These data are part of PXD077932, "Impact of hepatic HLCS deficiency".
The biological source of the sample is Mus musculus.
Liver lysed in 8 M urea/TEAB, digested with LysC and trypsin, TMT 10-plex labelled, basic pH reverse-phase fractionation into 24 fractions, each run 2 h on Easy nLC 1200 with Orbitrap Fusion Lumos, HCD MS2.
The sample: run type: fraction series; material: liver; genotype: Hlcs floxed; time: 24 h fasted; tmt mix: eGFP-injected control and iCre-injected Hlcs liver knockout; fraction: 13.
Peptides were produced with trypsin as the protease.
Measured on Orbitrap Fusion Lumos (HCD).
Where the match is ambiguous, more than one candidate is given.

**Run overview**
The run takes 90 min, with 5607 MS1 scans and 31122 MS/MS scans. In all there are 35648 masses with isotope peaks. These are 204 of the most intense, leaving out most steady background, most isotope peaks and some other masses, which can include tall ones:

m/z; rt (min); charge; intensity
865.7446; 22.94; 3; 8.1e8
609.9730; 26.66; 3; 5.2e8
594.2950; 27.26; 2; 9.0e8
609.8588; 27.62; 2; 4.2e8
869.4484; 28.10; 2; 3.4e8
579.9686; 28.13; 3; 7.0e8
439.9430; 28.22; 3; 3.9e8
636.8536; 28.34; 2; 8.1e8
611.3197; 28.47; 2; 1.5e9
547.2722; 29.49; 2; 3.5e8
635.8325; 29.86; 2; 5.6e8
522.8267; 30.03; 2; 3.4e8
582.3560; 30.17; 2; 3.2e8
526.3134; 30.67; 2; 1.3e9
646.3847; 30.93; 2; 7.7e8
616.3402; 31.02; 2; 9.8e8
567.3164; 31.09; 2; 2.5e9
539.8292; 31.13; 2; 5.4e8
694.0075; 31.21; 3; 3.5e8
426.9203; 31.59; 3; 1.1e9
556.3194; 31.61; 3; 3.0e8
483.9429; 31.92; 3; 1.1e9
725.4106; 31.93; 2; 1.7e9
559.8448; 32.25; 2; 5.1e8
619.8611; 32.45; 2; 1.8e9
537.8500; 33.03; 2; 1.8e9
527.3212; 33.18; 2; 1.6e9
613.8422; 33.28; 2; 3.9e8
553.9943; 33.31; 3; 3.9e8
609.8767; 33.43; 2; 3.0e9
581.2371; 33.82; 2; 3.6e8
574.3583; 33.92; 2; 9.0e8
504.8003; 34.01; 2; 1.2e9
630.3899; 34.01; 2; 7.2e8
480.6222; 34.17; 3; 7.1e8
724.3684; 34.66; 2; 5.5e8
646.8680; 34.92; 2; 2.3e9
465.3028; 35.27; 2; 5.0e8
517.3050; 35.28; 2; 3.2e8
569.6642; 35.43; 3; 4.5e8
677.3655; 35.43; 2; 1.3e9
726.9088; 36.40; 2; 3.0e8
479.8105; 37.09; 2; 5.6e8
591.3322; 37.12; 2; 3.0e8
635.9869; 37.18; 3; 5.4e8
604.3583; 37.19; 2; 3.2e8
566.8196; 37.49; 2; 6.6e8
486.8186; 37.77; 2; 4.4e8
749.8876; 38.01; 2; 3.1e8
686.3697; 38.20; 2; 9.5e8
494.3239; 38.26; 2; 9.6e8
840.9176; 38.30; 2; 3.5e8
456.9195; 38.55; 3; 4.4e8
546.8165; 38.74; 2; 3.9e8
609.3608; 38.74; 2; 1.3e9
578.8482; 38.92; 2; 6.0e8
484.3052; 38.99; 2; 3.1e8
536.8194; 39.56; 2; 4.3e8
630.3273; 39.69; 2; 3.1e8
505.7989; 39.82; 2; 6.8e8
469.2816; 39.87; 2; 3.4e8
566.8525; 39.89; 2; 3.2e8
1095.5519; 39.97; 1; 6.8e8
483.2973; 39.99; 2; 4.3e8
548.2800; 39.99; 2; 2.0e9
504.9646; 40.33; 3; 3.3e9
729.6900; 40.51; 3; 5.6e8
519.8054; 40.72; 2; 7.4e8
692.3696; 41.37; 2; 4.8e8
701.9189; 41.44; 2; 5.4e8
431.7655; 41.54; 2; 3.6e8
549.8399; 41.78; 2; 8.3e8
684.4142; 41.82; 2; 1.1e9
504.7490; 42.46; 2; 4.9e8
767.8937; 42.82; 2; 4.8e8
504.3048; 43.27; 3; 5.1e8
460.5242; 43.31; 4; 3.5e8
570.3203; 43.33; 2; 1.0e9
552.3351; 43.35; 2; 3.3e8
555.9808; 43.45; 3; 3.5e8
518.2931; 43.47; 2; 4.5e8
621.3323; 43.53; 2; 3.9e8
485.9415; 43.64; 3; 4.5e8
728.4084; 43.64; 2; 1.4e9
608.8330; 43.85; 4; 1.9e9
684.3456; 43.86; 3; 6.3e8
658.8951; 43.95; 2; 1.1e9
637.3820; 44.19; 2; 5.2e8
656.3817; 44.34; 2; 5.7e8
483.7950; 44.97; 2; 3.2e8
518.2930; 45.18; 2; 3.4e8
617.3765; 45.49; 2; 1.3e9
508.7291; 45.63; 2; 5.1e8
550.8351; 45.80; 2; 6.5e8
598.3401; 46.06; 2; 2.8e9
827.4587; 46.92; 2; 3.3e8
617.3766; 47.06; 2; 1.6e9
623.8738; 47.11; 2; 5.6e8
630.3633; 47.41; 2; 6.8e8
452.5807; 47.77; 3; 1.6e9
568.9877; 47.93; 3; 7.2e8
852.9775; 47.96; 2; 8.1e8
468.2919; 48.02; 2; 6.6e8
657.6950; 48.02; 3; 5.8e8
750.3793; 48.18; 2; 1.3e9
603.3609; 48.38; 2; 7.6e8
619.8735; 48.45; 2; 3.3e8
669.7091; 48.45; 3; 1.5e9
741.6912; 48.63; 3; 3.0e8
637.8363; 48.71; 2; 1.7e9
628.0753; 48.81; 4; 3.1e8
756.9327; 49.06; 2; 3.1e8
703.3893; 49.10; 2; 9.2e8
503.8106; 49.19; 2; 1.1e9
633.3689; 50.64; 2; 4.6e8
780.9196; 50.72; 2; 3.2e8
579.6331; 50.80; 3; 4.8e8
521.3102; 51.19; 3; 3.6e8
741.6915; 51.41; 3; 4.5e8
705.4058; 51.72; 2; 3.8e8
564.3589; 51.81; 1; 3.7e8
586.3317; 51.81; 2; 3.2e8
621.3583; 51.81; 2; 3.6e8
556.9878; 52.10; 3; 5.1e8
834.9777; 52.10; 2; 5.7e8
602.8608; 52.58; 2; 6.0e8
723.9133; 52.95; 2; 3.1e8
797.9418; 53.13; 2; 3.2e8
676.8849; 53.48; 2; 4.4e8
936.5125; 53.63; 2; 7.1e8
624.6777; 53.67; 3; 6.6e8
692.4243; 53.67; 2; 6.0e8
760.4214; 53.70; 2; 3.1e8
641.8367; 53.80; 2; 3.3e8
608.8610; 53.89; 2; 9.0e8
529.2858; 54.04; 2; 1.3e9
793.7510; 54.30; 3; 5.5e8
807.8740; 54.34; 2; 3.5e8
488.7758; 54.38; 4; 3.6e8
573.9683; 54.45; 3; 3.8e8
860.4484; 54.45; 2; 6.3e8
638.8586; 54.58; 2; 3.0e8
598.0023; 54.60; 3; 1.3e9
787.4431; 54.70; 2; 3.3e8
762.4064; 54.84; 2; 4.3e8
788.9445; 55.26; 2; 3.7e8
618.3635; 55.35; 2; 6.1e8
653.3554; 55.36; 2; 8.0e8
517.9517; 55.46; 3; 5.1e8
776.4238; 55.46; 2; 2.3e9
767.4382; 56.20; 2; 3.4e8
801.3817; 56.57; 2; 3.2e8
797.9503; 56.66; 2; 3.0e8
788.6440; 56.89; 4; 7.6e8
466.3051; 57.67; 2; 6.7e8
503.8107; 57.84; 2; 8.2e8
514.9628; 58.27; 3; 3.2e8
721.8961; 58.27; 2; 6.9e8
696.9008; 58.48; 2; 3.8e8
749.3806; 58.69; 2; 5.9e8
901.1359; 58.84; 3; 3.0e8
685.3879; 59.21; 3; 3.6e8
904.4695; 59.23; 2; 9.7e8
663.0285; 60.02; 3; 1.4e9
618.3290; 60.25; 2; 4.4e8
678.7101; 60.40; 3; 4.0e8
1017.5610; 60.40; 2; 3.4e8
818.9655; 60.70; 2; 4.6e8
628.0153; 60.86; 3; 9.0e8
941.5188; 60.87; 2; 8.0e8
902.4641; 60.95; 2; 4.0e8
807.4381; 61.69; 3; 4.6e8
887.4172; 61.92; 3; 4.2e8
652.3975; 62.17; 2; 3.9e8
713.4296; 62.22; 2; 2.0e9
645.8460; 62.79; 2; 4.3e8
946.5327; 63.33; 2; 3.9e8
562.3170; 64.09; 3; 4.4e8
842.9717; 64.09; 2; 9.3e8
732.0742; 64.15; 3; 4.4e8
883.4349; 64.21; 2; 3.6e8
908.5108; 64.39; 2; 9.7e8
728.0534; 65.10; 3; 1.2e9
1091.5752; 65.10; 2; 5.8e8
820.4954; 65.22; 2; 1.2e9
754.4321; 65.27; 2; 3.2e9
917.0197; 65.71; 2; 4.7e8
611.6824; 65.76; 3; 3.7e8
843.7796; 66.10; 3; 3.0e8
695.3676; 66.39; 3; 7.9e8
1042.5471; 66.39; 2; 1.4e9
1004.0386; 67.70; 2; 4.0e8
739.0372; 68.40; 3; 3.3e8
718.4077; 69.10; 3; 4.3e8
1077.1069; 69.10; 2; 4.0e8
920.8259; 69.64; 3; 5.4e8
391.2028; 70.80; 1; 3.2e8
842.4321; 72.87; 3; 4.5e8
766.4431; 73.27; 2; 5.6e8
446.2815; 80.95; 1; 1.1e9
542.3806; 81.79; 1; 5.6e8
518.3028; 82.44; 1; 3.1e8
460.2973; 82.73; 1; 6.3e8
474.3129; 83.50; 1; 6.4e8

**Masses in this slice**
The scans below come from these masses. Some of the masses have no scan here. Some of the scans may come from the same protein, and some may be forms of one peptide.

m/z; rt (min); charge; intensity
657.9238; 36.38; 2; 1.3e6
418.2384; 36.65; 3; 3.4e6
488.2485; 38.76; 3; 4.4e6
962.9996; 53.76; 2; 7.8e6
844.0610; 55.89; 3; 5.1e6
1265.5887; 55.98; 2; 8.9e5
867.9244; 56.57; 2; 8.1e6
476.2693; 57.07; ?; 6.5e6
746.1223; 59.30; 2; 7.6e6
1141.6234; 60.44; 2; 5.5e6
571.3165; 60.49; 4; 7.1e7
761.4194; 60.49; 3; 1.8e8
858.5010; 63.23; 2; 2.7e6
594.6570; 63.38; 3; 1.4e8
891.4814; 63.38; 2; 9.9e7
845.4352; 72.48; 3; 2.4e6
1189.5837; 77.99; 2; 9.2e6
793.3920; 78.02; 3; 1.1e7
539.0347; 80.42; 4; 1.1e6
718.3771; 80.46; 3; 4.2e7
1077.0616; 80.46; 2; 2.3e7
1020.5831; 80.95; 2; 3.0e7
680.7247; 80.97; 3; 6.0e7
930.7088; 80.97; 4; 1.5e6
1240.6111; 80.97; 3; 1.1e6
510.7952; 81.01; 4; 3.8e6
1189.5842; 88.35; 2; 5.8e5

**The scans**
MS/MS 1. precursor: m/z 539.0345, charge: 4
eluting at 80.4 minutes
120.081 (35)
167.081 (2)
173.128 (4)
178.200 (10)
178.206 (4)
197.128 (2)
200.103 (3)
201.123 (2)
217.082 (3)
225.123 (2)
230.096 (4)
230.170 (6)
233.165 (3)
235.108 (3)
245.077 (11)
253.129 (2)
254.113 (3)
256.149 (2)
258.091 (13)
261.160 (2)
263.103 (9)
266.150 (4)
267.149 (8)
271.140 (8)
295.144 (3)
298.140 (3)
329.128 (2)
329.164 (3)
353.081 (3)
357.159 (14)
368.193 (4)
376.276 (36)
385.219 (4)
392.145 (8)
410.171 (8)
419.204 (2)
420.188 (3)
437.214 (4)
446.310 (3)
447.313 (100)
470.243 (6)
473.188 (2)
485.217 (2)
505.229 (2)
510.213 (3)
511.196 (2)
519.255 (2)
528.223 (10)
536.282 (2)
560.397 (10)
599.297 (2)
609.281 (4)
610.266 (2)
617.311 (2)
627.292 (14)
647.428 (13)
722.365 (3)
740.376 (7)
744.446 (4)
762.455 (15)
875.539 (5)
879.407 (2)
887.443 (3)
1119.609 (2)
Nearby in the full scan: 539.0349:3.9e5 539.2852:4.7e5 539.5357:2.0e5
Ranked matches: {"QAAPC[Carbamidomethyl]VLFFDELDSIAK[TMT6plex]": "99%"}
Marked peaks: 447.313 = y2, 376.276 = y1, 120.081 = immonium F, 762.455 = y5, 627.292 = b6, 357.159 = int PC[Carbamidomethyl]V, 647.428 = y4, 258.091 = int PC[Carbamidomethyl], 245.077 = int DE, 560.397 = y3, 528.223 = b5, 263.103 = int FD, 410.171 = int FFD, 267.149 = int FF-CO, 392.145 = int FDE, 271.140 = b3, 740.376 = b7, 230.170 = intact tag, 470.243 = int PC[Carbamidomethyl]VL, 875.539 = y6, 609.281 = b6-H2O, 173.128 = int SI-CO, 230.096 = int PC[Carbamidomethyl]-CO, 368.193 = b4, 744.446 = y5-H2O, 200.103 = b2, 510.213 = b5-H2O, 295.144 = int FF, 887.443 = b8, 233.165 = int LF-CO, 235.108 = int FD-CO, 722.365 = b7-H2O, 217.082 = int DE-CO, 254.113 = b3-NH3, 329.128 = int APC[Carbamidomethyl], 253.129 = b3-H2O, 599.297 = a6, 610.266 = b6-NH3, 505.229 = int FDEL, 473.188 = int DELD, 617.311 = int PC[Carbamidomethyl]VLF, 511.196 = b5-NH3, 1119.609 = y8, 201.123 = int SI, 261.160 = int LF

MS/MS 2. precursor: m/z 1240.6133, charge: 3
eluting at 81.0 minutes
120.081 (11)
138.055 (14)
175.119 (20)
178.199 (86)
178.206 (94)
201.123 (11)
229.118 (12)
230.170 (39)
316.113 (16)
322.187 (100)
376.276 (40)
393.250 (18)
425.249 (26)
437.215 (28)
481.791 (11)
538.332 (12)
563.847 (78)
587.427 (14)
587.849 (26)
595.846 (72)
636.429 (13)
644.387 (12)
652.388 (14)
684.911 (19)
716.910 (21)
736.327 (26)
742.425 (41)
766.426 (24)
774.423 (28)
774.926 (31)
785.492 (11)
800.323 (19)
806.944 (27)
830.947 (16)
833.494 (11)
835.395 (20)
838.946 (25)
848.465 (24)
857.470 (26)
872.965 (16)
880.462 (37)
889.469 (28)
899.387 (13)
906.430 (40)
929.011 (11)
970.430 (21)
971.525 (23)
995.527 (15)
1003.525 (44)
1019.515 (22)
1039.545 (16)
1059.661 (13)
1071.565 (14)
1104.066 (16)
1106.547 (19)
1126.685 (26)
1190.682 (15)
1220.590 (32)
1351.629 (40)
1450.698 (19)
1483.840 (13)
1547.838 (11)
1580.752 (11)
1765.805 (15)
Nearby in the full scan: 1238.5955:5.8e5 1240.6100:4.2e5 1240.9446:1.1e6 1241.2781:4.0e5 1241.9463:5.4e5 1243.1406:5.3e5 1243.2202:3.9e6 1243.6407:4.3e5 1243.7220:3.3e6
Ranked matches: {"[TMT6plex]-K[TMT6plex]M[Oxidation]DLIDLEDETIDAEVMNSLAVTM[Oxidation]DDFR": "99%"}
Marked peaks: 322.187 = y2, 595.846 = b6²⁺, 1003.525 = b13²⁺, 1351.629 = y12-CH4SO, 906.430 = y8-CH4SO, 230.170 = intact tag, 880.462 = b11-H2O²⁺, 1220.590 = y11-CH4SO, 774.926 = b9²⁺ 13C, 889.469 = b11²⁺, 437.215 = y3, 774.423 = b9²⁺, 425.249 = b3²⁺, 736.327 = y6-CH4SO, 1126.685 = b6-CH4SO, 838.946 = b10²⁺, 1019.515 = y9-CH4SO, 970.430 = y8, 716.910 = b8²⁺, 175.119 = y1, 835.395 = y7-CH4SO, 800.323 = y6, 1106.547 = y10-CH4SO, 1450.698 = y13-CH4SO, 316.113 = int DAE, 1765.805 = y16-CH4SO, 1190.682 = b6, 652.388 = b7²⁺, 587.427 = b1, 1483.840 = b9-CH4SO, 899.387 = y7, 538.332 = b5²⁺, 785.492 = b3-CH4SO, 120.081 = immonium F, 481.791 = b4²⁺, 1547.838 = b9

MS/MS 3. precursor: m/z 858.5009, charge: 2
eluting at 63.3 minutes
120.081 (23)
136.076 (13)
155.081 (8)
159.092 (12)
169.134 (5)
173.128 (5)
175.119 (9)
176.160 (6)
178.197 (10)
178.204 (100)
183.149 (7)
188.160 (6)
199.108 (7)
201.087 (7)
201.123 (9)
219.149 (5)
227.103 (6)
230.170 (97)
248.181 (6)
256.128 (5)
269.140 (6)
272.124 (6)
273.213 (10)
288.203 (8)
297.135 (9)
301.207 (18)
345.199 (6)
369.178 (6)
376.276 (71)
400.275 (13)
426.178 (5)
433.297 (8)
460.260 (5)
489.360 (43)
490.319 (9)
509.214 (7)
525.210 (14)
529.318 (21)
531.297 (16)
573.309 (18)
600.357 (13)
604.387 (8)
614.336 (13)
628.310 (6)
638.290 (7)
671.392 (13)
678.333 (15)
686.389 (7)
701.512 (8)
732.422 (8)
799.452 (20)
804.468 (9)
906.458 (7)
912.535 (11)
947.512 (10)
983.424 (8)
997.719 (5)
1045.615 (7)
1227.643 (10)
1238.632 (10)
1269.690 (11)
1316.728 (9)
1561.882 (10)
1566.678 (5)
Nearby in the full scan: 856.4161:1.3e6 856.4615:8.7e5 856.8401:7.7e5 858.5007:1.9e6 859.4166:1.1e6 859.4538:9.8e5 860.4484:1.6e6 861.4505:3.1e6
Ranked matches: {"[TMT6plex]-AVEAAQLAEDLK[TMT6plex]": "99%"}
Marked peaks: 230.170 = intact tag, 376.276 = y1, 489.360 = y2, 529.318 = b3, 799.452 = b6, 301.207 = b1, 400.275 = b2, 600.357 = b4, 671.392 = b5, 912.535 = b7, 273.213 = a1, 1227.643 = b10, 804.468 = y5, 1316.728 = y10, 604.387 = y3, 1045.615 = y7, 272.124 = int EAA

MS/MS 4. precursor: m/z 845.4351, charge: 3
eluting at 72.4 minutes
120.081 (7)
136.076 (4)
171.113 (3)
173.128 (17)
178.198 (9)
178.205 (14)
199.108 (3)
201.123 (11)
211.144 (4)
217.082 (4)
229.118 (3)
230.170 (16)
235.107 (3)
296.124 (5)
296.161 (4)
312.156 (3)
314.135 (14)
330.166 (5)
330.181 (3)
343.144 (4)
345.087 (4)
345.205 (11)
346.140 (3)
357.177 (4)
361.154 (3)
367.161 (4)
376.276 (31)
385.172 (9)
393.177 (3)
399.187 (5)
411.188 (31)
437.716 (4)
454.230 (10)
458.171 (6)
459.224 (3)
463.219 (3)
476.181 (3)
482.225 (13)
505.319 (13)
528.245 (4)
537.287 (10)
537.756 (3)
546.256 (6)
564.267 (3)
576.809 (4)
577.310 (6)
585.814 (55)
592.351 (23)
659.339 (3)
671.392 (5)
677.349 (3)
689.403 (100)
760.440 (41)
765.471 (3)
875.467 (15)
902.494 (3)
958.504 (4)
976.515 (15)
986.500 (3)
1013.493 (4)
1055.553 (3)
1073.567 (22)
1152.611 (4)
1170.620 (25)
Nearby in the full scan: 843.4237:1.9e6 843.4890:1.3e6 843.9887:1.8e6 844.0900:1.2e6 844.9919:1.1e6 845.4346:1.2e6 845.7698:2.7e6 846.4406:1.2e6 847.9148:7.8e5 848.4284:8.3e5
Ranked matches: {"SLESFLDC[Carbamidomethyl]SLVLPPTDAPSEK[TMT6plex]": "99%"}
Marked peaks: 689.403 = y4, 585.814 = y9²⁺, 760.440 = y5, 411.188 = int PPTD, 376.276 = y1, 1170.620 = y9, 592.351 = y3, 1073.567 = y8, 173.128 = a2, 230.170 = intact tag, 875.467 = y6, 976.515 = y7, 314.135 = int PTD, 505.319 = y2, 482.225 = int PPTDA, 201.123 = b2, 345.205 = y4²⁺, 537.287 = y8²⁺, 385.172 = int PTDA, 120.081 = immonium F, 546.256 = b5-H2O, 399.187 = b4-H2O, 330.166 = b3, 296.124 = int PTD-H2O, 671.392 = y4-H2O, 296.161 = int PPT, 217.082 = int ES, 958.504 = y7-H2O, 343.144 = int C[Carbamidomethyl]SL-H2O, 211.144 = int LP, 576.809 = y9-H2O²⁺, 1152.611 = y9-H2O, 361.154 = int C[Carbamidomethyl]SL, 564.267 = b5, 677.349 = b6, 659.339 = b6-H2O, 171.113 = int PT-CO, 235.107 = int SF, 229.118 = int LD, 1055.553 = y8-H2O, 463.219 = int SFLD, 476.181 = int LDC[Carbamidomethyl]S, 312.156 = b3-H2O, 199.108 = int PT

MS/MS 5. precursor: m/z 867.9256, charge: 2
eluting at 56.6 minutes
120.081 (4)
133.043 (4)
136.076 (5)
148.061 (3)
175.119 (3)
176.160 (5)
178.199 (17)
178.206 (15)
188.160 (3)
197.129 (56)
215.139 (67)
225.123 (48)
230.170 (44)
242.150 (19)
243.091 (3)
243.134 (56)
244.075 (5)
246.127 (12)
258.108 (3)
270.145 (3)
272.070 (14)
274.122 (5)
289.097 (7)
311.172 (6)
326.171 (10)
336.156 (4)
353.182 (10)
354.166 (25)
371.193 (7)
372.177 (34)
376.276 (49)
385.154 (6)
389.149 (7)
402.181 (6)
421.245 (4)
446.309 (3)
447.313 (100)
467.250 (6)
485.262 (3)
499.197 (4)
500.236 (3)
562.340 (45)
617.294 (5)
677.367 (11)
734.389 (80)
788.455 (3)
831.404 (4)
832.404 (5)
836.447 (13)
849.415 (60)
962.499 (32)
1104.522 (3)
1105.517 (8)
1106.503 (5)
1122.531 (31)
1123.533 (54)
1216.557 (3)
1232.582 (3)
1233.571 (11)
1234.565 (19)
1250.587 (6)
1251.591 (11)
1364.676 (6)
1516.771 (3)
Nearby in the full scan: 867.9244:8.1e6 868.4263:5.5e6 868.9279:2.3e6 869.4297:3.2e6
Ranked matches: {"ELELQC[Carbamidomethyl]LDGDDAK[TMT6plex]": "99%"}
Marked peaks: 447.313 = y2, 734.389 = y5, 215.139 = a2, 849.415 = y6, 243.134 = b2, 376.276 = y1, 225.123 = b2-H2O, 562.340 = y3, 230.170 = intact tag, 372.177 = b3, 962.499 = y7, 1122.531 = y8, 354.166 = b3-H2O, 242.150 = int LQ, 246.127 = int C[Carbamidomethyl]L-CO, 1233.571 = y9-NH3, 677.367 = y4, 353.182 = int ELQ-H2O, 371.193 = int ELQ, 389.149 = int C[Carbamidomethyl]LD, 289.097 = int QC[Carbamidomethyl], 1250.587 = y9, 467.250 = b4-H2O, 402.181 = int LQC[Carbamidomethyl], 274.122 = int C[Carbamidomethyl]L, 133.043 = immonium C(cam), 831.404 = y6-H2O, 485.262 = b4, 1232.582 = y9-H2O, 1104.522 = y8-H2O

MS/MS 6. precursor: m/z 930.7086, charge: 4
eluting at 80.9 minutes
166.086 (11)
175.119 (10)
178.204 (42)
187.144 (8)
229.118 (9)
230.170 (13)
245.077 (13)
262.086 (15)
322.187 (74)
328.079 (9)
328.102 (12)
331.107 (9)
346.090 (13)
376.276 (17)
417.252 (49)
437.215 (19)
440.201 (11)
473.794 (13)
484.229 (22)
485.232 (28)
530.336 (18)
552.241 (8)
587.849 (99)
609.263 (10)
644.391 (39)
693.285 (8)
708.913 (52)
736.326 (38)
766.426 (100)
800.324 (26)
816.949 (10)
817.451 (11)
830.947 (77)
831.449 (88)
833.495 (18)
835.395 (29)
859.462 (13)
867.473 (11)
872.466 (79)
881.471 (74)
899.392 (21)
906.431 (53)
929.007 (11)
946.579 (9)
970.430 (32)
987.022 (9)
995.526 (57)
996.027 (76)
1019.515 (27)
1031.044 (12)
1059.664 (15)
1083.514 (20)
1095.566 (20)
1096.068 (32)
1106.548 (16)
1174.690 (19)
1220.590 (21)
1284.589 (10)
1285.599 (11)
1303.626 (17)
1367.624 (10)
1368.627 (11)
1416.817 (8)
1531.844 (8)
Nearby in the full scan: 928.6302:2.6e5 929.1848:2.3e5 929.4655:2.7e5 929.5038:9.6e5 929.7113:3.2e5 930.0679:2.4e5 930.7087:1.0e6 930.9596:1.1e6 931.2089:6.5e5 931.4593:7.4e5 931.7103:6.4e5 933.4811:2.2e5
The same neutral mass as scan 2, at another charge and at about the same time. A modification may sit on another residue here, which would move the fragments between the two sites. Recurring here: that scan's y1, y2, y3, y6, y7 and y8.
Ranked matches: {"[TMT6plex]-K[TMT6plex]MDLIDLEDETIDAEVM[Oxidation]NSLAVTM[Oxidation]DDFR": "99%"}
Marked peaks: 766.426 = b9²⁺, 587.849 = b6²⁺, 831.449 = b10²⁺ 13C, 872.466 = b11-H2O²⁺, 830.947 = b10²⁺, 996.027 = b13²⁺ 13C, 322.187 = y2, 881.471 = b11²⁺, 995.526 = b13²⁺, 906.431 = y8-CH4SO, 708.913 = b8²⁺, 417.252 = b3²⁺, 644.391 = b7²⁺, 736.326 = y6-CH4SO, 970.430 = y8, 1096.068 = b15²⁺ 13C, 835.395 = y7-CH4SO, 1019.515 = y9-CH4SO, 800.324 = y6, 899.392 = y7, 1220.590 = y11-CH4SO, 1095.566 = b15²⁺, 1083.514 = y9, 1174.690 = b6, 437.215 = y3, 833.495 = b3, 530.336 = b5²⁺, 1106.548 = y10-CH4SO, 262.086 = int M[Oxidation]N, 1059.664 = b5, 230.170 = intact tag, 245.077 = int ED, 473.794 = b4²⁺, 1031.044 = b14²⁺, 929.007 = b12-H2O²⁺, 1285.599 = y11 13C, 1368.627 = y12-CH4SO 13C, 175.119 = y1, 1284.589 = y11, 1367.624 = y12-CH4SO, 229.118 = int DL, 987.022 = b13-NH3²⁺, 946.579 = b4, 1416.817 = b8, 1531.844 = b9, 552.241 = y4

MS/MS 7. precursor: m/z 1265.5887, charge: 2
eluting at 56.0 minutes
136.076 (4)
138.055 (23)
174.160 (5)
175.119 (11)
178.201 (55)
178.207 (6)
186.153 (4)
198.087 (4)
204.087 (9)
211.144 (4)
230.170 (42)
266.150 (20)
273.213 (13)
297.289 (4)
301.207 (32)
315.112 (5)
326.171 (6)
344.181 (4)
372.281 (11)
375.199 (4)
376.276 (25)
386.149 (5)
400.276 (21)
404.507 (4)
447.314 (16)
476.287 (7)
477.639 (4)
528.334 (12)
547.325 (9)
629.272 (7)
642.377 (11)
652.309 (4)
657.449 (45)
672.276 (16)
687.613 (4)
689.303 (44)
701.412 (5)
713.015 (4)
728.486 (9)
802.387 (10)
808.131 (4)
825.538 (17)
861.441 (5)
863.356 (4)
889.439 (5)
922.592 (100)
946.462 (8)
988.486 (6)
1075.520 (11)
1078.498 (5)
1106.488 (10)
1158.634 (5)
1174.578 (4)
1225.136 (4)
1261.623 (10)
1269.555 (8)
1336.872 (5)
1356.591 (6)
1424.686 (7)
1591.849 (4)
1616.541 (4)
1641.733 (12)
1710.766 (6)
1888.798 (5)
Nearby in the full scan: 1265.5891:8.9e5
Ranked matches: {"[TMT6plex]-AVQNSC[Carbamidomethyl]GC[Carbamidomethyl]YSVSSVLPGC[Carbamidomethyl]AER": "99%"}
Marked peaks: 689.303 = y6, 230.170 = intact tag, 301.207 = b1, 400.276 = b2, 672.276 = y6-NH3, 273.213 = a1, 1641.733 = y15, 528.334 = b3, 175.119 = y1, 1075.520 = y10, 642.377 = b4, 372.281 = a2, 1106.488 = b8, 802.387 = y7, 1261.623 = y12, 946.462 = b7, 1269.555 = b9, 1424.686 = y13, 988.486 = y9, 1710.766 = b14-H2O, 1356.591 = b10, 1078.498 = a8, 315.112 = int PGC[Carbamidomethyl], 1888.798 = y17, 889.439 = b6, 386.149 = int PGC[Carbamidomethyl]A, 861.441 = a6, 1174.578 = y11, 375.199 = y3, 136.076 = immonium Y

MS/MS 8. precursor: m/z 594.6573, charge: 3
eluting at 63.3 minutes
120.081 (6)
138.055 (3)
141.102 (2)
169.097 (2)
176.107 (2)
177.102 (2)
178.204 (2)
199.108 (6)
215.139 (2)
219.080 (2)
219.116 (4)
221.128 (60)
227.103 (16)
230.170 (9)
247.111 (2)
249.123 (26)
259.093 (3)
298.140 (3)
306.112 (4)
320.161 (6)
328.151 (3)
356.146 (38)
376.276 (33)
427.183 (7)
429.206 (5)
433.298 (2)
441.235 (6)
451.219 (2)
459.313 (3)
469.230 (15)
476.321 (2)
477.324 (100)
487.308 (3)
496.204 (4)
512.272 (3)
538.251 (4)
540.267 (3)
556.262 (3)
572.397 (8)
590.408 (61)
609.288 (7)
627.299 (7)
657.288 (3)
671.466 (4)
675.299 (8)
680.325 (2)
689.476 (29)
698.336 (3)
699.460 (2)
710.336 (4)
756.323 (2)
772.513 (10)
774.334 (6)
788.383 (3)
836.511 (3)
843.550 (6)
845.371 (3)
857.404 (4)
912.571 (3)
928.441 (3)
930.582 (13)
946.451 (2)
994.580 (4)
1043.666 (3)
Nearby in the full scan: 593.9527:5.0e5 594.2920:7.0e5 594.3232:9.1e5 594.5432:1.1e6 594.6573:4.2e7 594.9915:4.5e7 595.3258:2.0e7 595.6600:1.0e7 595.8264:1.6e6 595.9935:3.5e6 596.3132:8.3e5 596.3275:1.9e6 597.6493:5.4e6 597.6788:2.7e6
Ranked matches: {"TFAPEEISAM[Oxidation]VLTK[TMT6plex]": "99%"}
Marked peaks: 477.324 = y2, 590.408 = y3, 221.128 = a2, 356.146 = int PEE, 376.276 = y1, 689.476 = y4, 249.123 = b2, 227.103 = int PE, 469.230 = int PEEI, 930.582 = y7-CH4SO, 772.513 = y5-CH4SO, 230.170 = intact tag, 675.299 = b6, 572.397 = y3-H2O, 627.299 = int PEEISA, 427.183 = int APEE, 199.108 = int PE-CO, 843.550 = y6-CH4SO, 120.081 = immonium F, 320.161 = b3, 219.116 = int M[Oxidation]V-CO, 671.466 = y4-H2O, 857.404 = b8-H2O, 994.580 = y7, 306.112 = int SAM[Oxidation], 556.262 = int PEEIS, 928.441 = b9-H2O, 459.313 = y2-H2O, 788.383 = b7, 836.511 = y5, 298.140 = int APE, 259.093 = int EE, 1043.666 = y8-CH4SO, 657.288 = b6-H2O, 219.080 = int AM[Oxidation], 946.451 = b9, 247.111 = int M[Oxidation]V, 141.102 = int AP-CO, 215.139 = int LT, 169.097 = int AP

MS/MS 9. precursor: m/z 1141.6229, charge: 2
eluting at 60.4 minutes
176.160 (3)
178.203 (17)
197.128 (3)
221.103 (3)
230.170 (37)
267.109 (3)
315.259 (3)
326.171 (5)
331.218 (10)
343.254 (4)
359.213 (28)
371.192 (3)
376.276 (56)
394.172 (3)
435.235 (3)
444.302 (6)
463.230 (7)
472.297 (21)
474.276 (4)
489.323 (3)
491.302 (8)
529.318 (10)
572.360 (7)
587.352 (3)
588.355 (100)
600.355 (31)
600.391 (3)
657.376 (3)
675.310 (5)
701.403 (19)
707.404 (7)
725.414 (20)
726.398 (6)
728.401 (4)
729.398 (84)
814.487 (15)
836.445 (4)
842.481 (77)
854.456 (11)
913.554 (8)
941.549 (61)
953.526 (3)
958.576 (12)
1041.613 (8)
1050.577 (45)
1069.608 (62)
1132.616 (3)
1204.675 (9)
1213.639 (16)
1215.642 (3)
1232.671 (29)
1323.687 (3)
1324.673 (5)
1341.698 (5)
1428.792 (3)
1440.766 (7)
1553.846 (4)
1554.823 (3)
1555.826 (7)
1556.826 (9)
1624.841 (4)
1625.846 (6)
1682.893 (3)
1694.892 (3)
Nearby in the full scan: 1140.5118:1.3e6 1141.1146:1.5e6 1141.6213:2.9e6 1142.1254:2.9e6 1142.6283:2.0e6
Ranked matches: {"[TMT6plex]-ELQELVQYPVEHPDK[TMT6plex]": "99%"}
Marked peaks: 588.355 = y3, 729.398 = b4, 842.481 = b5, 1069.608 = b7, 941.549 = b6, 376.276 = y1, 1050.577 = y7, 230.170 = intact tag, 600.355 = b3, 1232.671 = b8, 359.213 = b1, 472.297 = b2, 725.414 = y4, 701.403 = a4, 1213.639 = y8, 814.487 = a5, 854.456 = y5, 331.218 = a1, 1204.675 = a8, 1041.613 = a7, 491.302 = y2, 913.554 = a6, 572.360 = a3, 1440.766 = y10, 463.230 = int PVEH, 707.404 = y4-H2O, 444.302 = a2, 1324.673 = y9-NH3, 326.171 = int PVE, 1341.698 = y9, 675.310 = int PVEHPD, 1553.846 = y11, 474.276 = y2-NH3, 836.445 = y5-H2O, 1428.792 = b10, 371.192 = int LQE, 1694.892 = b12, 1682.893 = y12, 267.109 = int EH, 953.526 = y6, 1215.642 = b8-NH3, 197.128 = int PV, 1323.687 = y9-H2O, 1132.616 = p-H2O²⁺

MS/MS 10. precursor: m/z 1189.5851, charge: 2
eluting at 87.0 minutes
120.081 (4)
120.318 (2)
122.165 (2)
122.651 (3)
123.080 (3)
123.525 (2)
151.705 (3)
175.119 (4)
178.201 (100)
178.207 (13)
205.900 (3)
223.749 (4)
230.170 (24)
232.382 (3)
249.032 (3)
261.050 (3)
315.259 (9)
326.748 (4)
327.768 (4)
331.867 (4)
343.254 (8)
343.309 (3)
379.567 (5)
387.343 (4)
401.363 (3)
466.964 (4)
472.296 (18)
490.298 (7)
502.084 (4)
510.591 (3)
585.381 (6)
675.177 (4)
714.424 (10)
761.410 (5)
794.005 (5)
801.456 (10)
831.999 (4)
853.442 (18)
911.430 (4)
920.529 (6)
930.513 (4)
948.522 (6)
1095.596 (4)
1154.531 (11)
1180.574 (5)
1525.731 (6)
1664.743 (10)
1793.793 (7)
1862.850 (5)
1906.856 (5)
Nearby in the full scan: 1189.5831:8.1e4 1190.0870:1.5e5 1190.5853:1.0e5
Ranked matches: {"[TMT6plex]-IEIESFFEGEDFSETLTR": "99%"}
Marked peaks: 230.170 = intact tag, 853.442 = y7, 472.296 = b2, 1154.531 = y10, 801.456 = b5, 714.424 = b4, 1664.743 = y14, 315.259 = a1, 343.254 = b1, 490.298 = y4, 1793.793 = y15, 948.522 = b6, 1525.731 = b11, 920.529 = a6, 585.381 = b3, 1906.856 = y16, 1180.574 = p-H2O²⁺, 1095.596 = b7, 930.513 = b6-H2O, 120.081 = immonium F, 175.119 = y1

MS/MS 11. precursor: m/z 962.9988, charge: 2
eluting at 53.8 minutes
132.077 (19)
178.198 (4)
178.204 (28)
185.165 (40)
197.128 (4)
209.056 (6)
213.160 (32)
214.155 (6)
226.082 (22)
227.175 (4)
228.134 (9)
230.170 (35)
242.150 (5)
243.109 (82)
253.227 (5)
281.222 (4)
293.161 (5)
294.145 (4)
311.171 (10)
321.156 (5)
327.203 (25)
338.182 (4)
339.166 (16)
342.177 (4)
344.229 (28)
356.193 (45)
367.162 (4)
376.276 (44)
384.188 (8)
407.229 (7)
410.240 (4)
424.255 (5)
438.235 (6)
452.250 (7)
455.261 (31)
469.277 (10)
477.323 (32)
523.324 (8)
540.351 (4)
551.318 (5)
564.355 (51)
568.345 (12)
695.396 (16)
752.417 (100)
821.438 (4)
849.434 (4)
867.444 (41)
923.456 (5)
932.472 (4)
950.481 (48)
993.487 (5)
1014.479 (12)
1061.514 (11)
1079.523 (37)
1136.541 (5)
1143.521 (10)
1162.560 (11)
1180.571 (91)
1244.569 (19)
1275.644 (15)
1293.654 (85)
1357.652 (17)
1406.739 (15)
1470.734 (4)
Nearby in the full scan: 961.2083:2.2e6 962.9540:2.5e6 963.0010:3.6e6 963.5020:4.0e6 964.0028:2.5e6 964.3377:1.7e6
Ranked matches: {"VINQILTEM[Oxidation]DGMSTK[TMT6plex]": "99%"}
Marked peaks: 752.417 = y5, 1180.571 = y9-CH4SO, 1293.654 = y10-CH4SO, 243.109 = int NQ, 564.355 = y3, 950.481 = y7-CH4SO, 356.193 = int INQ, 376.276 = y1, 867.444 = y6, 185.165 = a2, 1079.523 = y8-CH4SO, 230.170 = intact tag, 213.160 = b2, 477.323 = y2, 455.261 = b4, 327.203 = b3, 1244.569 = y9, 1357.652 = y10, 695.396 = y4, 1406.739 = y11-CH4SO, 568.345 = b5, 1014.479 = y7, 469.277 = int INQI, 1143.521 = y8, 228.134 = int IN, 438.235 = b4-NH3, 214.155 = int QI-CO, 242.150 = int QI, 551.318 = b5-NH3, 227.175 = int IL, 1470.734 = y11, 540.351 = a5, 849.434 = y6-H2O

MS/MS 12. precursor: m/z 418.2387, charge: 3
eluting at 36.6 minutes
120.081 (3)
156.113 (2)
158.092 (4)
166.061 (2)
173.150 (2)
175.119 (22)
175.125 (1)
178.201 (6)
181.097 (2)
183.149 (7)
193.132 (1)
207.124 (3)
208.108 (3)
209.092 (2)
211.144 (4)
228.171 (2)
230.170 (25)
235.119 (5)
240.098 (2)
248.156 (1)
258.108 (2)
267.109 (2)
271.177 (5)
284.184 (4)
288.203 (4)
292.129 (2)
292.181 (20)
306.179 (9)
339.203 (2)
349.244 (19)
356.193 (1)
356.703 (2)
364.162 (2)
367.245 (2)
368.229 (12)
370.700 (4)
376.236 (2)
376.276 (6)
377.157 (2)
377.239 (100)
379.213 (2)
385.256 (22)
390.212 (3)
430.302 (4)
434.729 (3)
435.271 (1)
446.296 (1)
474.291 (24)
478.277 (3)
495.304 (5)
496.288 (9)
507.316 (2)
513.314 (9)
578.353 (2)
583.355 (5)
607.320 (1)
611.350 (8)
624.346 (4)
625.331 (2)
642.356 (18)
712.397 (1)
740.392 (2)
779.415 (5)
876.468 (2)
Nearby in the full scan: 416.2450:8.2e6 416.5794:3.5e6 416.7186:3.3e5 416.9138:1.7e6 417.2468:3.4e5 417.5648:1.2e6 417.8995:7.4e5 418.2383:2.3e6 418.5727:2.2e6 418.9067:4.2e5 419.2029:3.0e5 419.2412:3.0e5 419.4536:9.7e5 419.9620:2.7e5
Ranked matches: {"[TMT6plex]-FPHEQPLR": "99%"}
Marked peaks: 377.239 = b1, 230.170 = intact tag, 474.291 = b2, 175.119 = y1, 385.256 = y3, 349.244 = a1, 642.356 = y5, 368.229 = y3-NH3, 496.288 = y4-NH3, 513.314 = y4, 306.179 = b3²⁺, 611.350 = b3, 183.149 = int PL-CO, 271.177 = y2-NH3, 495.304 = y4-H2O, 583.355 = a3, 235.119 = int PH, 779.415 = y6, 624.346 = y5-H2O, 211.144 = int PL, 288.203 = y2, 370.700 = b4²⁺, 158.092 = y1-NH3, 207.124 = int PH-CO, 120.081 = immonium F, 434.729 = b5²⁺, 390.212 = y6²⁺, 258.108 = int EQ, 876.468 = y7, 240.098 = int EQ-H2O, 740.392 = b4, 339.203 = int QPL, 267.109 = int HE, 367.245 = y3-H2O, 625.331 = y5-NH3, 364.162 = int PHE, 446.296 = a2, 712.397 = a4, 193.132 = y3²⁺

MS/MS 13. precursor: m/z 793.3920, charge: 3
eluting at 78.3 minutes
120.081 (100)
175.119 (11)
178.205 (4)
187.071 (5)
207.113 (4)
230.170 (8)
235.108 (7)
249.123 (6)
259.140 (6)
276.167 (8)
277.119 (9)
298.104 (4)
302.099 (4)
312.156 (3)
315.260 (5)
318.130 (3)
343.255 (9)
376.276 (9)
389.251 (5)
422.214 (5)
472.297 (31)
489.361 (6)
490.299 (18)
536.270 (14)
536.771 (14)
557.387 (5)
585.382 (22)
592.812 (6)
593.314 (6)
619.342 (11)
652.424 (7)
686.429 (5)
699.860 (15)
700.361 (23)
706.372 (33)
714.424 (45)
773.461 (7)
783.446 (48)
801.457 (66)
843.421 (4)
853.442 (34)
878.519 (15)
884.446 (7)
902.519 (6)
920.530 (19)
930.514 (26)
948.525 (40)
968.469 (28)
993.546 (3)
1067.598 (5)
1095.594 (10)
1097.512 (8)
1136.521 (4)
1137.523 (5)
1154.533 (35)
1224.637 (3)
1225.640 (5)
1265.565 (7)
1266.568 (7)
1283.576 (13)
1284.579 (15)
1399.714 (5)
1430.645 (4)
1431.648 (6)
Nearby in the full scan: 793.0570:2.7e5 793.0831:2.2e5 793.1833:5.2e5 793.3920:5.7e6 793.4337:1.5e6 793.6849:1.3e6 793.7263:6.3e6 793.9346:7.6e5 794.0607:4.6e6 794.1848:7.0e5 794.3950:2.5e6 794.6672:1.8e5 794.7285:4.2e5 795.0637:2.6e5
The same neutral mass as scan 10, at another charge, but 9 min earlier. Shared peaks include that scan's b4, b5, b6, b7, y1, y4, y7 and y10.
Ranked matches: {"[TMT6plex]-IEIESFFEGEDFSETLTR": "99%"}
Marked peaks: 120.081 = immonium F, 801.457 = b5, 783.446 = b5-H2O, 714.424 = b4, 948.525 = b6, 1154.533 = y10, 853.442 = y7, 706.372 = y6, 472.297 = b2, 968.469 = y8, 930.514 = b6-H2O, 585.382 = b3, 920.530 = a6, 490.299 = y4, 1284.579 = y11 13C, 1283.576 = y11, 175.119 = y1, 619.342 = y5, 1095.594 = b7, 277.119 = int FE, 343.255 = b1, 230.170 = intact tag, 276.167 = y2, 1097.512 = y9, 773.461 = a5, 1266.568 = y11-H2O 13C, 235.108 = int SF, 1265.565 = y11-H2O, 1431.648 = y12 13C, 249.123 = int FE-CO, 259.140 = y2-NH3, 187.071 = int EG, 315.260 = a1, 389.251 = y3, 1137.523 = y10-H2O 13C, 557.387 = a3, 686.429 = a4, 1225.640 = b8 13C, 1067.598 = a7, 302.099 = int GED, 1430.645 = y12, 1136.521 = y10-H2O, 207.113 = int SF-CO, 1224.637 = b8, 318.130 = int SET

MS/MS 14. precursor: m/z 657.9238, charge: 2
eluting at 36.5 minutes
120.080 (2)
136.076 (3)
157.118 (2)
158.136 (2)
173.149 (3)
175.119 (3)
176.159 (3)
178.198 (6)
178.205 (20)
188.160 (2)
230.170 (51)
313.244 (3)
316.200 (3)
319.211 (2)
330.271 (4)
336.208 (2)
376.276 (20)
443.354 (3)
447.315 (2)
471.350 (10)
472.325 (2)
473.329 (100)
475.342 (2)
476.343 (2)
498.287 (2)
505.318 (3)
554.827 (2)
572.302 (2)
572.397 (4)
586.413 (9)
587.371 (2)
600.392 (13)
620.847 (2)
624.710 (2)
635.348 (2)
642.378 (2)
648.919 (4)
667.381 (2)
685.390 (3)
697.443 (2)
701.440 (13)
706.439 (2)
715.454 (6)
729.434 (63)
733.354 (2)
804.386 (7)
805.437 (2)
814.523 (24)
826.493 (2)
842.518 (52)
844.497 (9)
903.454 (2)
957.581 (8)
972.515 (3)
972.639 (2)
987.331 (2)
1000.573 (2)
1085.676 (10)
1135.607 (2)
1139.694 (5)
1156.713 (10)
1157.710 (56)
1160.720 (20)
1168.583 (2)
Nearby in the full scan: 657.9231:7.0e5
Ranked matches: {"K[TMT6plex]LEEIPK[TMT6plex]": "85%", "[TMT6plex]-KLEEIPK[TMT6plex]": "5%"}
The doubt is over which residue is modified.
Marked peaks (first sequence): 473.329 = y2, 729.434 = b4, 842.518 = b5, 230.170 = intact tag, 814.523 = a5, 376.276 = y1, 701.440 = a4, 600.392 = b3, 471.350 = b2, 844.497 = y5, 586.413 = y3, 957.581 = y6, 715.454 = y4, 648.919 = p-H2O²⁺, 572.397 = a3, 330.271 = a1, 443.354 = a2, 826.493 = y5-H2O, 697.443 = y4-H2O

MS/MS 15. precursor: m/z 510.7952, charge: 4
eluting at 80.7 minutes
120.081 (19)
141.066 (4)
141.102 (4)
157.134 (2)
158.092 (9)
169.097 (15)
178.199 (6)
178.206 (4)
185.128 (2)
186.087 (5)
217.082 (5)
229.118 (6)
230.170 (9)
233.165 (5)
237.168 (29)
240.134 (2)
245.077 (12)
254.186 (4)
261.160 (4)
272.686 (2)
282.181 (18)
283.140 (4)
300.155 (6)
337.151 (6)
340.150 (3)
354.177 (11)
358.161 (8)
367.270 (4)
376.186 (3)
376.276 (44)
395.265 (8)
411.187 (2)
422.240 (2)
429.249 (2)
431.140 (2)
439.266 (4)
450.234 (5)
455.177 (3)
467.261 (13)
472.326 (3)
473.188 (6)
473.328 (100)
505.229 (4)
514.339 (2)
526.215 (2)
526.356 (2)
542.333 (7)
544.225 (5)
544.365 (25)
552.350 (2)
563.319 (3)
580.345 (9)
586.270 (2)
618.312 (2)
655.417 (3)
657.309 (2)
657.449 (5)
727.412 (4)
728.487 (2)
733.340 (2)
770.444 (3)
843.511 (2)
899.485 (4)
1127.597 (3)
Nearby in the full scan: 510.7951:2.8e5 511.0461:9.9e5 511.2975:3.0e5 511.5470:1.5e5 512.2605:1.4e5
Ranked matches: {"NAPAIIFIDELDAIAPK[TMT6plex]": "99%"}
Marked peaks: 473.328 = y2, 376.276 = y1, 237.168 = y2²⁺, 544.365 = y3, 120.081 = immonium F, 282.181 = int PAI, 169.097 = int AP, 467.261 = b5, 245.077 = int DE, 354.177 = b4, 230.170 = intact tag, 580.345 = b6, 158.092 = a2, 358.161 = int IDE, 395.265 = int PAII, 542.333 = int PAIIF, 300.155 = int LDA, 473.188 = int DELD, 337.151 = b4-NH3, 229.118 = int ID, 217.082 = int DE-CO, 233.165 = int IF-CO, 450.234 = b5-NH3, 186.087 = b2, 657.449 = y4, 141.102 = int AP-CO, 283.140 = b3, 727.412 = b7, 439.266 = a5, 261.160 = int IF, 505.229 = int FIDE, 340.150 = int IDE-H2O, 563.319 = b6-NH3, 376.186 = int FID, 655.417 = int PAIIFI, 728.487 = y5, 843.511 = y6, 157.134 = int AI-CO, 526.356 = y3-H2O, 552.350 = a6, 185.128 = int AI, 272.686 = y3²⁺, 240.134 = int APA

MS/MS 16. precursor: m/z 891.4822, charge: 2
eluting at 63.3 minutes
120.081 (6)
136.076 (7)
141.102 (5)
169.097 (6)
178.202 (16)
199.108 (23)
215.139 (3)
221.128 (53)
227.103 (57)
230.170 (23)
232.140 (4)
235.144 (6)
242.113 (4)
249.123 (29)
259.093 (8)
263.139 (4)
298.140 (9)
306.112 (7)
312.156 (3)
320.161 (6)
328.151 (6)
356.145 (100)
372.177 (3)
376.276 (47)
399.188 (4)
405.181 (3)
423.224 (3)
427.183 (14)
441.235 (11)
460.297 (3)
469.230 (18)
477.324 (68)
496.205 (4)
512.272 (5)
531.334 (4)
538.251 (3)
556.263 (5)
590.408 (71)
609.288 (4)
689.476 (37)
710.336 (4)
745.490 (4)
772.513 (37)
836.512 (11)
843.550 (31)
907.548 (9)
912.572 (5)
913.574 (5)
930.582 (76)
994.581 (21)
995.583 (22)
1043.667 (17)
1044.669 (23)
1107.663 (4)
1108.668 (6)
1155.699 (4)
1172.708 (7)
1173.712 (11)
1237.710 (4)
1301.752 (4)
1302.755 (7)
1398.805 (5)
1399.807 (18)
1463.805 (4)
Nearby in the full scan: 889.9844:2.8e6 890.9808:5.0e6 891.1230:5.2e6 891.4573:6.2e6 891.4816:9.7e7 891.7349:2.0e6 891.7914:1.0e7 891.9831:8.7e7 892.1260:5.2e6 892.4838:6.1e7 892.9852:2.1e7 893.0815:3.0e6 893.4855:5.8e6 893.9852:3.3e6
Same neutral mass as scan 8, at another charge and at about the same time. Shared peaks include that scan's b2, b3, y1, y2, y3, y4, y5 and y7.
Ranked matches: {"TFAPEEISAM[Oxidation]VLTK[TMT6plex]": "99%"}
Marked peaks: 356.145 = int PEE, 930.582 = y7-CH4SO, 590.408 = y3, 477.324 = y2, 221.128 = a2, 376.276 = y1, 772.513 = y5-CH4SO, 689.476 = y4, 843.550 = y6-CH4SO, 249.123 = b2, 230.170 = intact tag, 995.583 = y7 13C, 994.581 = y7, 469.230 = int PEEI, 1043.667 = y8-CH4SO, 427.183 = int APEE, 836.512 = y5, 907.548 = y6, 298.140 = int APE, 1172.708 = y9-CH4SO, 306.112 = int SAM[Oxidation], 120.081 = immonium F, 320.161 = b3, 556.263 = int PEEIS, 1398.805 = y11-CH4SO, 1107.663 = y8, 1301.752 = y10-CH4SO, 460.297 = y2-NH3, 372.177 = int EEI, 405.181 = int SAM[Oxidation]V

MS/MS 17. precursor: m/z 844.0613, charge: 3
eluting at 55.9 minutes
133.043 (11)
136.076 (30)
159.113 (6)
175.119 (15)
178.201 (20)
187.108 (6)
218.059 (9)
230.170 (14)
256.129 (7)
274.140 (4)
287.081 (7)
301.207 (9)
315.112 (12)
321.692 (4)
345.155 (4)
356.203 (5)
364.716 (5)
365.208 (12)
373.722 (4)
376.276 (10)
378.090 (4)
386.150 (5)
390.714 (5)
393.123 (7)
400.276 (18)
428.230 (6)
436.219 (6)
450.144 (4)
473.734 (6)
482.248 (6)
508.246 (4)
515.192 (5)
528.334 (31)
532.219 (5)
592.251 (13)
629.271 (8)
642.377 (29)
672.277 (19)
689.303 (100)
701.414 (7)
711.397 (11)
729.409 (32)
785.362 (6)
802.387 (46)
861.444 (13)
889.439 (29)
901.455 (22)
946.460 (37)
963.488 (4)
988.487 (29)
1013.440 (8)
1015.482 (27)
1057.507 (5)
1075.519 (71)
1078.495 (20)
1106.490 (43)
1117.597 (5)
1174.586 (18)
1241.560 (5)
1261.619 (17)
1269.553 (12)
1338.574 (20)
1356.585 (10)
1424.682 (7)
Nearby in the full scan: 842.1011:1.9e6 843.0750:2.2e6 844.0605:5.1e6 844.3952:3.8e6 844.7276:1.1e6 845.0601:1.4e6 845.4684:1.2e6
Same neutral mass as scan 7, in a different charge state and at about the same time. The peaks in common include that scan's y1, y6, y7, y9, y10, y11, y12 and y13.
Ranked matches: {"[TMT6plex]-AVQNSC[Carbamidomethyl]GC[Carbamidomethyl]YSVSSVLPGC[Carbamidomethyl]AER": "99%"}
Marked peaks: 689.303 = y6, 1075.519 = y10, 802.387 = y7, 1106.490 = b8, 946.460 = b7, 729.409 = b5, 528.334 = b3, 136.076 = immonium Y, 889.439 = b6, 988.487 = y9, 642.377 = b4, 901.455 = y8, 1338.574 = b10-H2O, 1078.495 = a8, 672.277 = y6-NH3, 400.276 = b2, 1174.586 = y11, 1261.619 = y12, 175.119 = y1, 230.170 = intact tag, 861.444 = a6, 592.251 = y5, 1269.553 = b9, 315.112 = int PGC[Carbamidomethyl], 133.043 = immonium C(cam), 711.397 = b5-H2O, 1356.585 = b10, 218.059 = int C[Carbamidomethyl]G, 301.207 = b1, 256.129 = int SVS-H2O, 701.414 = a5, 1424.682 = y13, 159.113 = int SV-CO, 187.108 = int SV, 785.362 = y7-NH3, 515.192 = int PGC[Carbamidomethyl]AE, 1241.560 = a9, 386.150 = int PGC[Carbamidomethyl]A, 1057.507 = y10-H2O, 345.155 = y6²⁺, 274.140 = int SVS, 378.090 = int C[Carbamidomethyl]GC[Carbamidomethyl]

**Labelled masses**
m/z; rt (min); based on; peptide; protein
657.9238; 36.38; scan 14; K[TMT6plex]LEEIPK[TMT6plex] (site uncertain); Psmd12
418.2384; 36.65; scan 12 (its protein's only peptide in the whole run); [TMT6plex]-FPHEQPLR; Mrpl38 (rests on one peptide)
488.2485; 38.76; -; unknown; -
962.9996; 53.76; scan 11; VINQILTEM[Oxidation]DGMSTK[TMT6plex]; Vcp
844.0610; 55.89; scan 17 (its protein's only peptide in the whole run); [TMT6plex]-AVQNSC[Carbamidomethyl]GC[Carbamidomethyl]YSVSSVLPGC[Carbamidomethyl]AER; Ig alpha chain C region (P01878) (rests on one peptide)
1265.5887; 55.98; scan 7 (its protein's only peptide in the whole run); [TMT6plex]-AVQNSC[Carbamidomethyl]GC[Carbamidomethyl]YSVSSVLPGC[Carbamidomethyl]AER; Ig alpha chain C region (P01878) (rests on one peptide)
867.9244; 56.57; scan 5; ELELQC[Carbamidomethyl]LDGDDAK[TMT6plex]; Slc4a1
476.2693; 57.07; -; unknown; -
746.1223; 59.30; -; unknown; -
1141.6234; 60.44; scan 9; [TMT6plex]-ELQELVQYPVEHPDK[TMT6plex]; Vcp
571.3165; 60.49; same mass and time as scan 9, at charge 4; [TMT6plex]-ELQELVQYPVEHPDK[TMT6plex]; Vcp
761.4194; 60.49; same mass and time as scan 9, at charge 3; [TMT6plex]-ELQELVQYPVEHPDK[TMT6plex]; Vcp
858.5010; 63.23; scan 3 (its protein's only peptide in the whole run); [TMT6plex]-AVEAAQLAEDLK[TMT6plex]; Rnf40 (rests on one peptide)
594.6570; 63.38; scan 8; TFAPEEISAM[Oxidation]VLTK[TMT6plex]; Hspa5
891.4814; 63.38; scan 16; TFAPEEISAM[Oxidation]VLTK[TMT6plex]; Hspa5
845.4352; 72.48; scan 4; SLESFLDC[Carbamidomethyl]SLVLPPTDAPSEK[TMT6plex]; Slc4a1
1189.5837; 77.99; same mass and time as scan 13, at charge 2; [TMT6plex]-IEIESFFEGEDFSETLTR; Hspa5
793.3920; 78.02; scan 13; [TMT6plex]-IEIESFFEGEDFSETLTR; Hspa5
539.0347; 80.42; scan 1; QAAPC[Carbamidomethyl]VLFFDELDSIAK[TMT6plex]; Vcp
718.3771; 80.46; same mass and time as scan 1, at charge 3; QAAPC[Carbamidomethyl]VLFFDELDSIAK[TMT6plex]; Vcp
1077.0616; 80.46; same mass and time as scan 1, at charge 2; QAAPC[Carbamidomethyl]VLFFDELDSIAK[TMT6plex]; Vcp
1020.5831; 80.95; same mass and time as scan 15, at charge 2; NAPAIIFIDELDAIAPK[TMT6plex]; Vcp
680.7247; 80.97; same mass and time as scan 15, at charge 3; NAPAIIFIDELDAIAPK[TMT6plex]; Vcp
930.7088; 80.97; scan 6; [TMT6plex]-K[TMT6plex]MDLIDLEDETIDAEVM[Oxidation]NSLAVTM[Oxidation]DDFR; Vcp
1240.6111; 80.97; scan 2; [TMT6plex]-K[TMT6plex]M[Oxidation]DLIDLEDETIDAEVMNSLAVTM[Oxidation]DDFR; Vcp
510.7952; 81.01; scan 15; NAPAIIFIDELDAIAPK[TMT6plex]; Vcp
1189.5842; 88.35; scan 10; [TMT6plex]-IEIESFFEGEDFSETLTR; Hspa5

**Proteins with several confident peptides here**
- Scans 1, 2, 6, 9, 11 and 15: 5 peptides of Transitional endoplasmic reticulum ATPase (Vcp, Q01853). These scans cover residues 296-312, 426-453, 488-502, 568-584 and 600-614 of its 806 residues.
- Scans 4 and 5: 2 peptides of Band 3 anion transport protein (Slc4a1, P04919). These scans cover residues 323-343 and 898-910 of its 929 residues.
- Scans 8, 10, 13 and 16: 2 peptides of Endoplasmic reticulum chaperone BiP (Hspa5, P20029). These scans cover residues 140-153 and 308-325 of its 655 residues.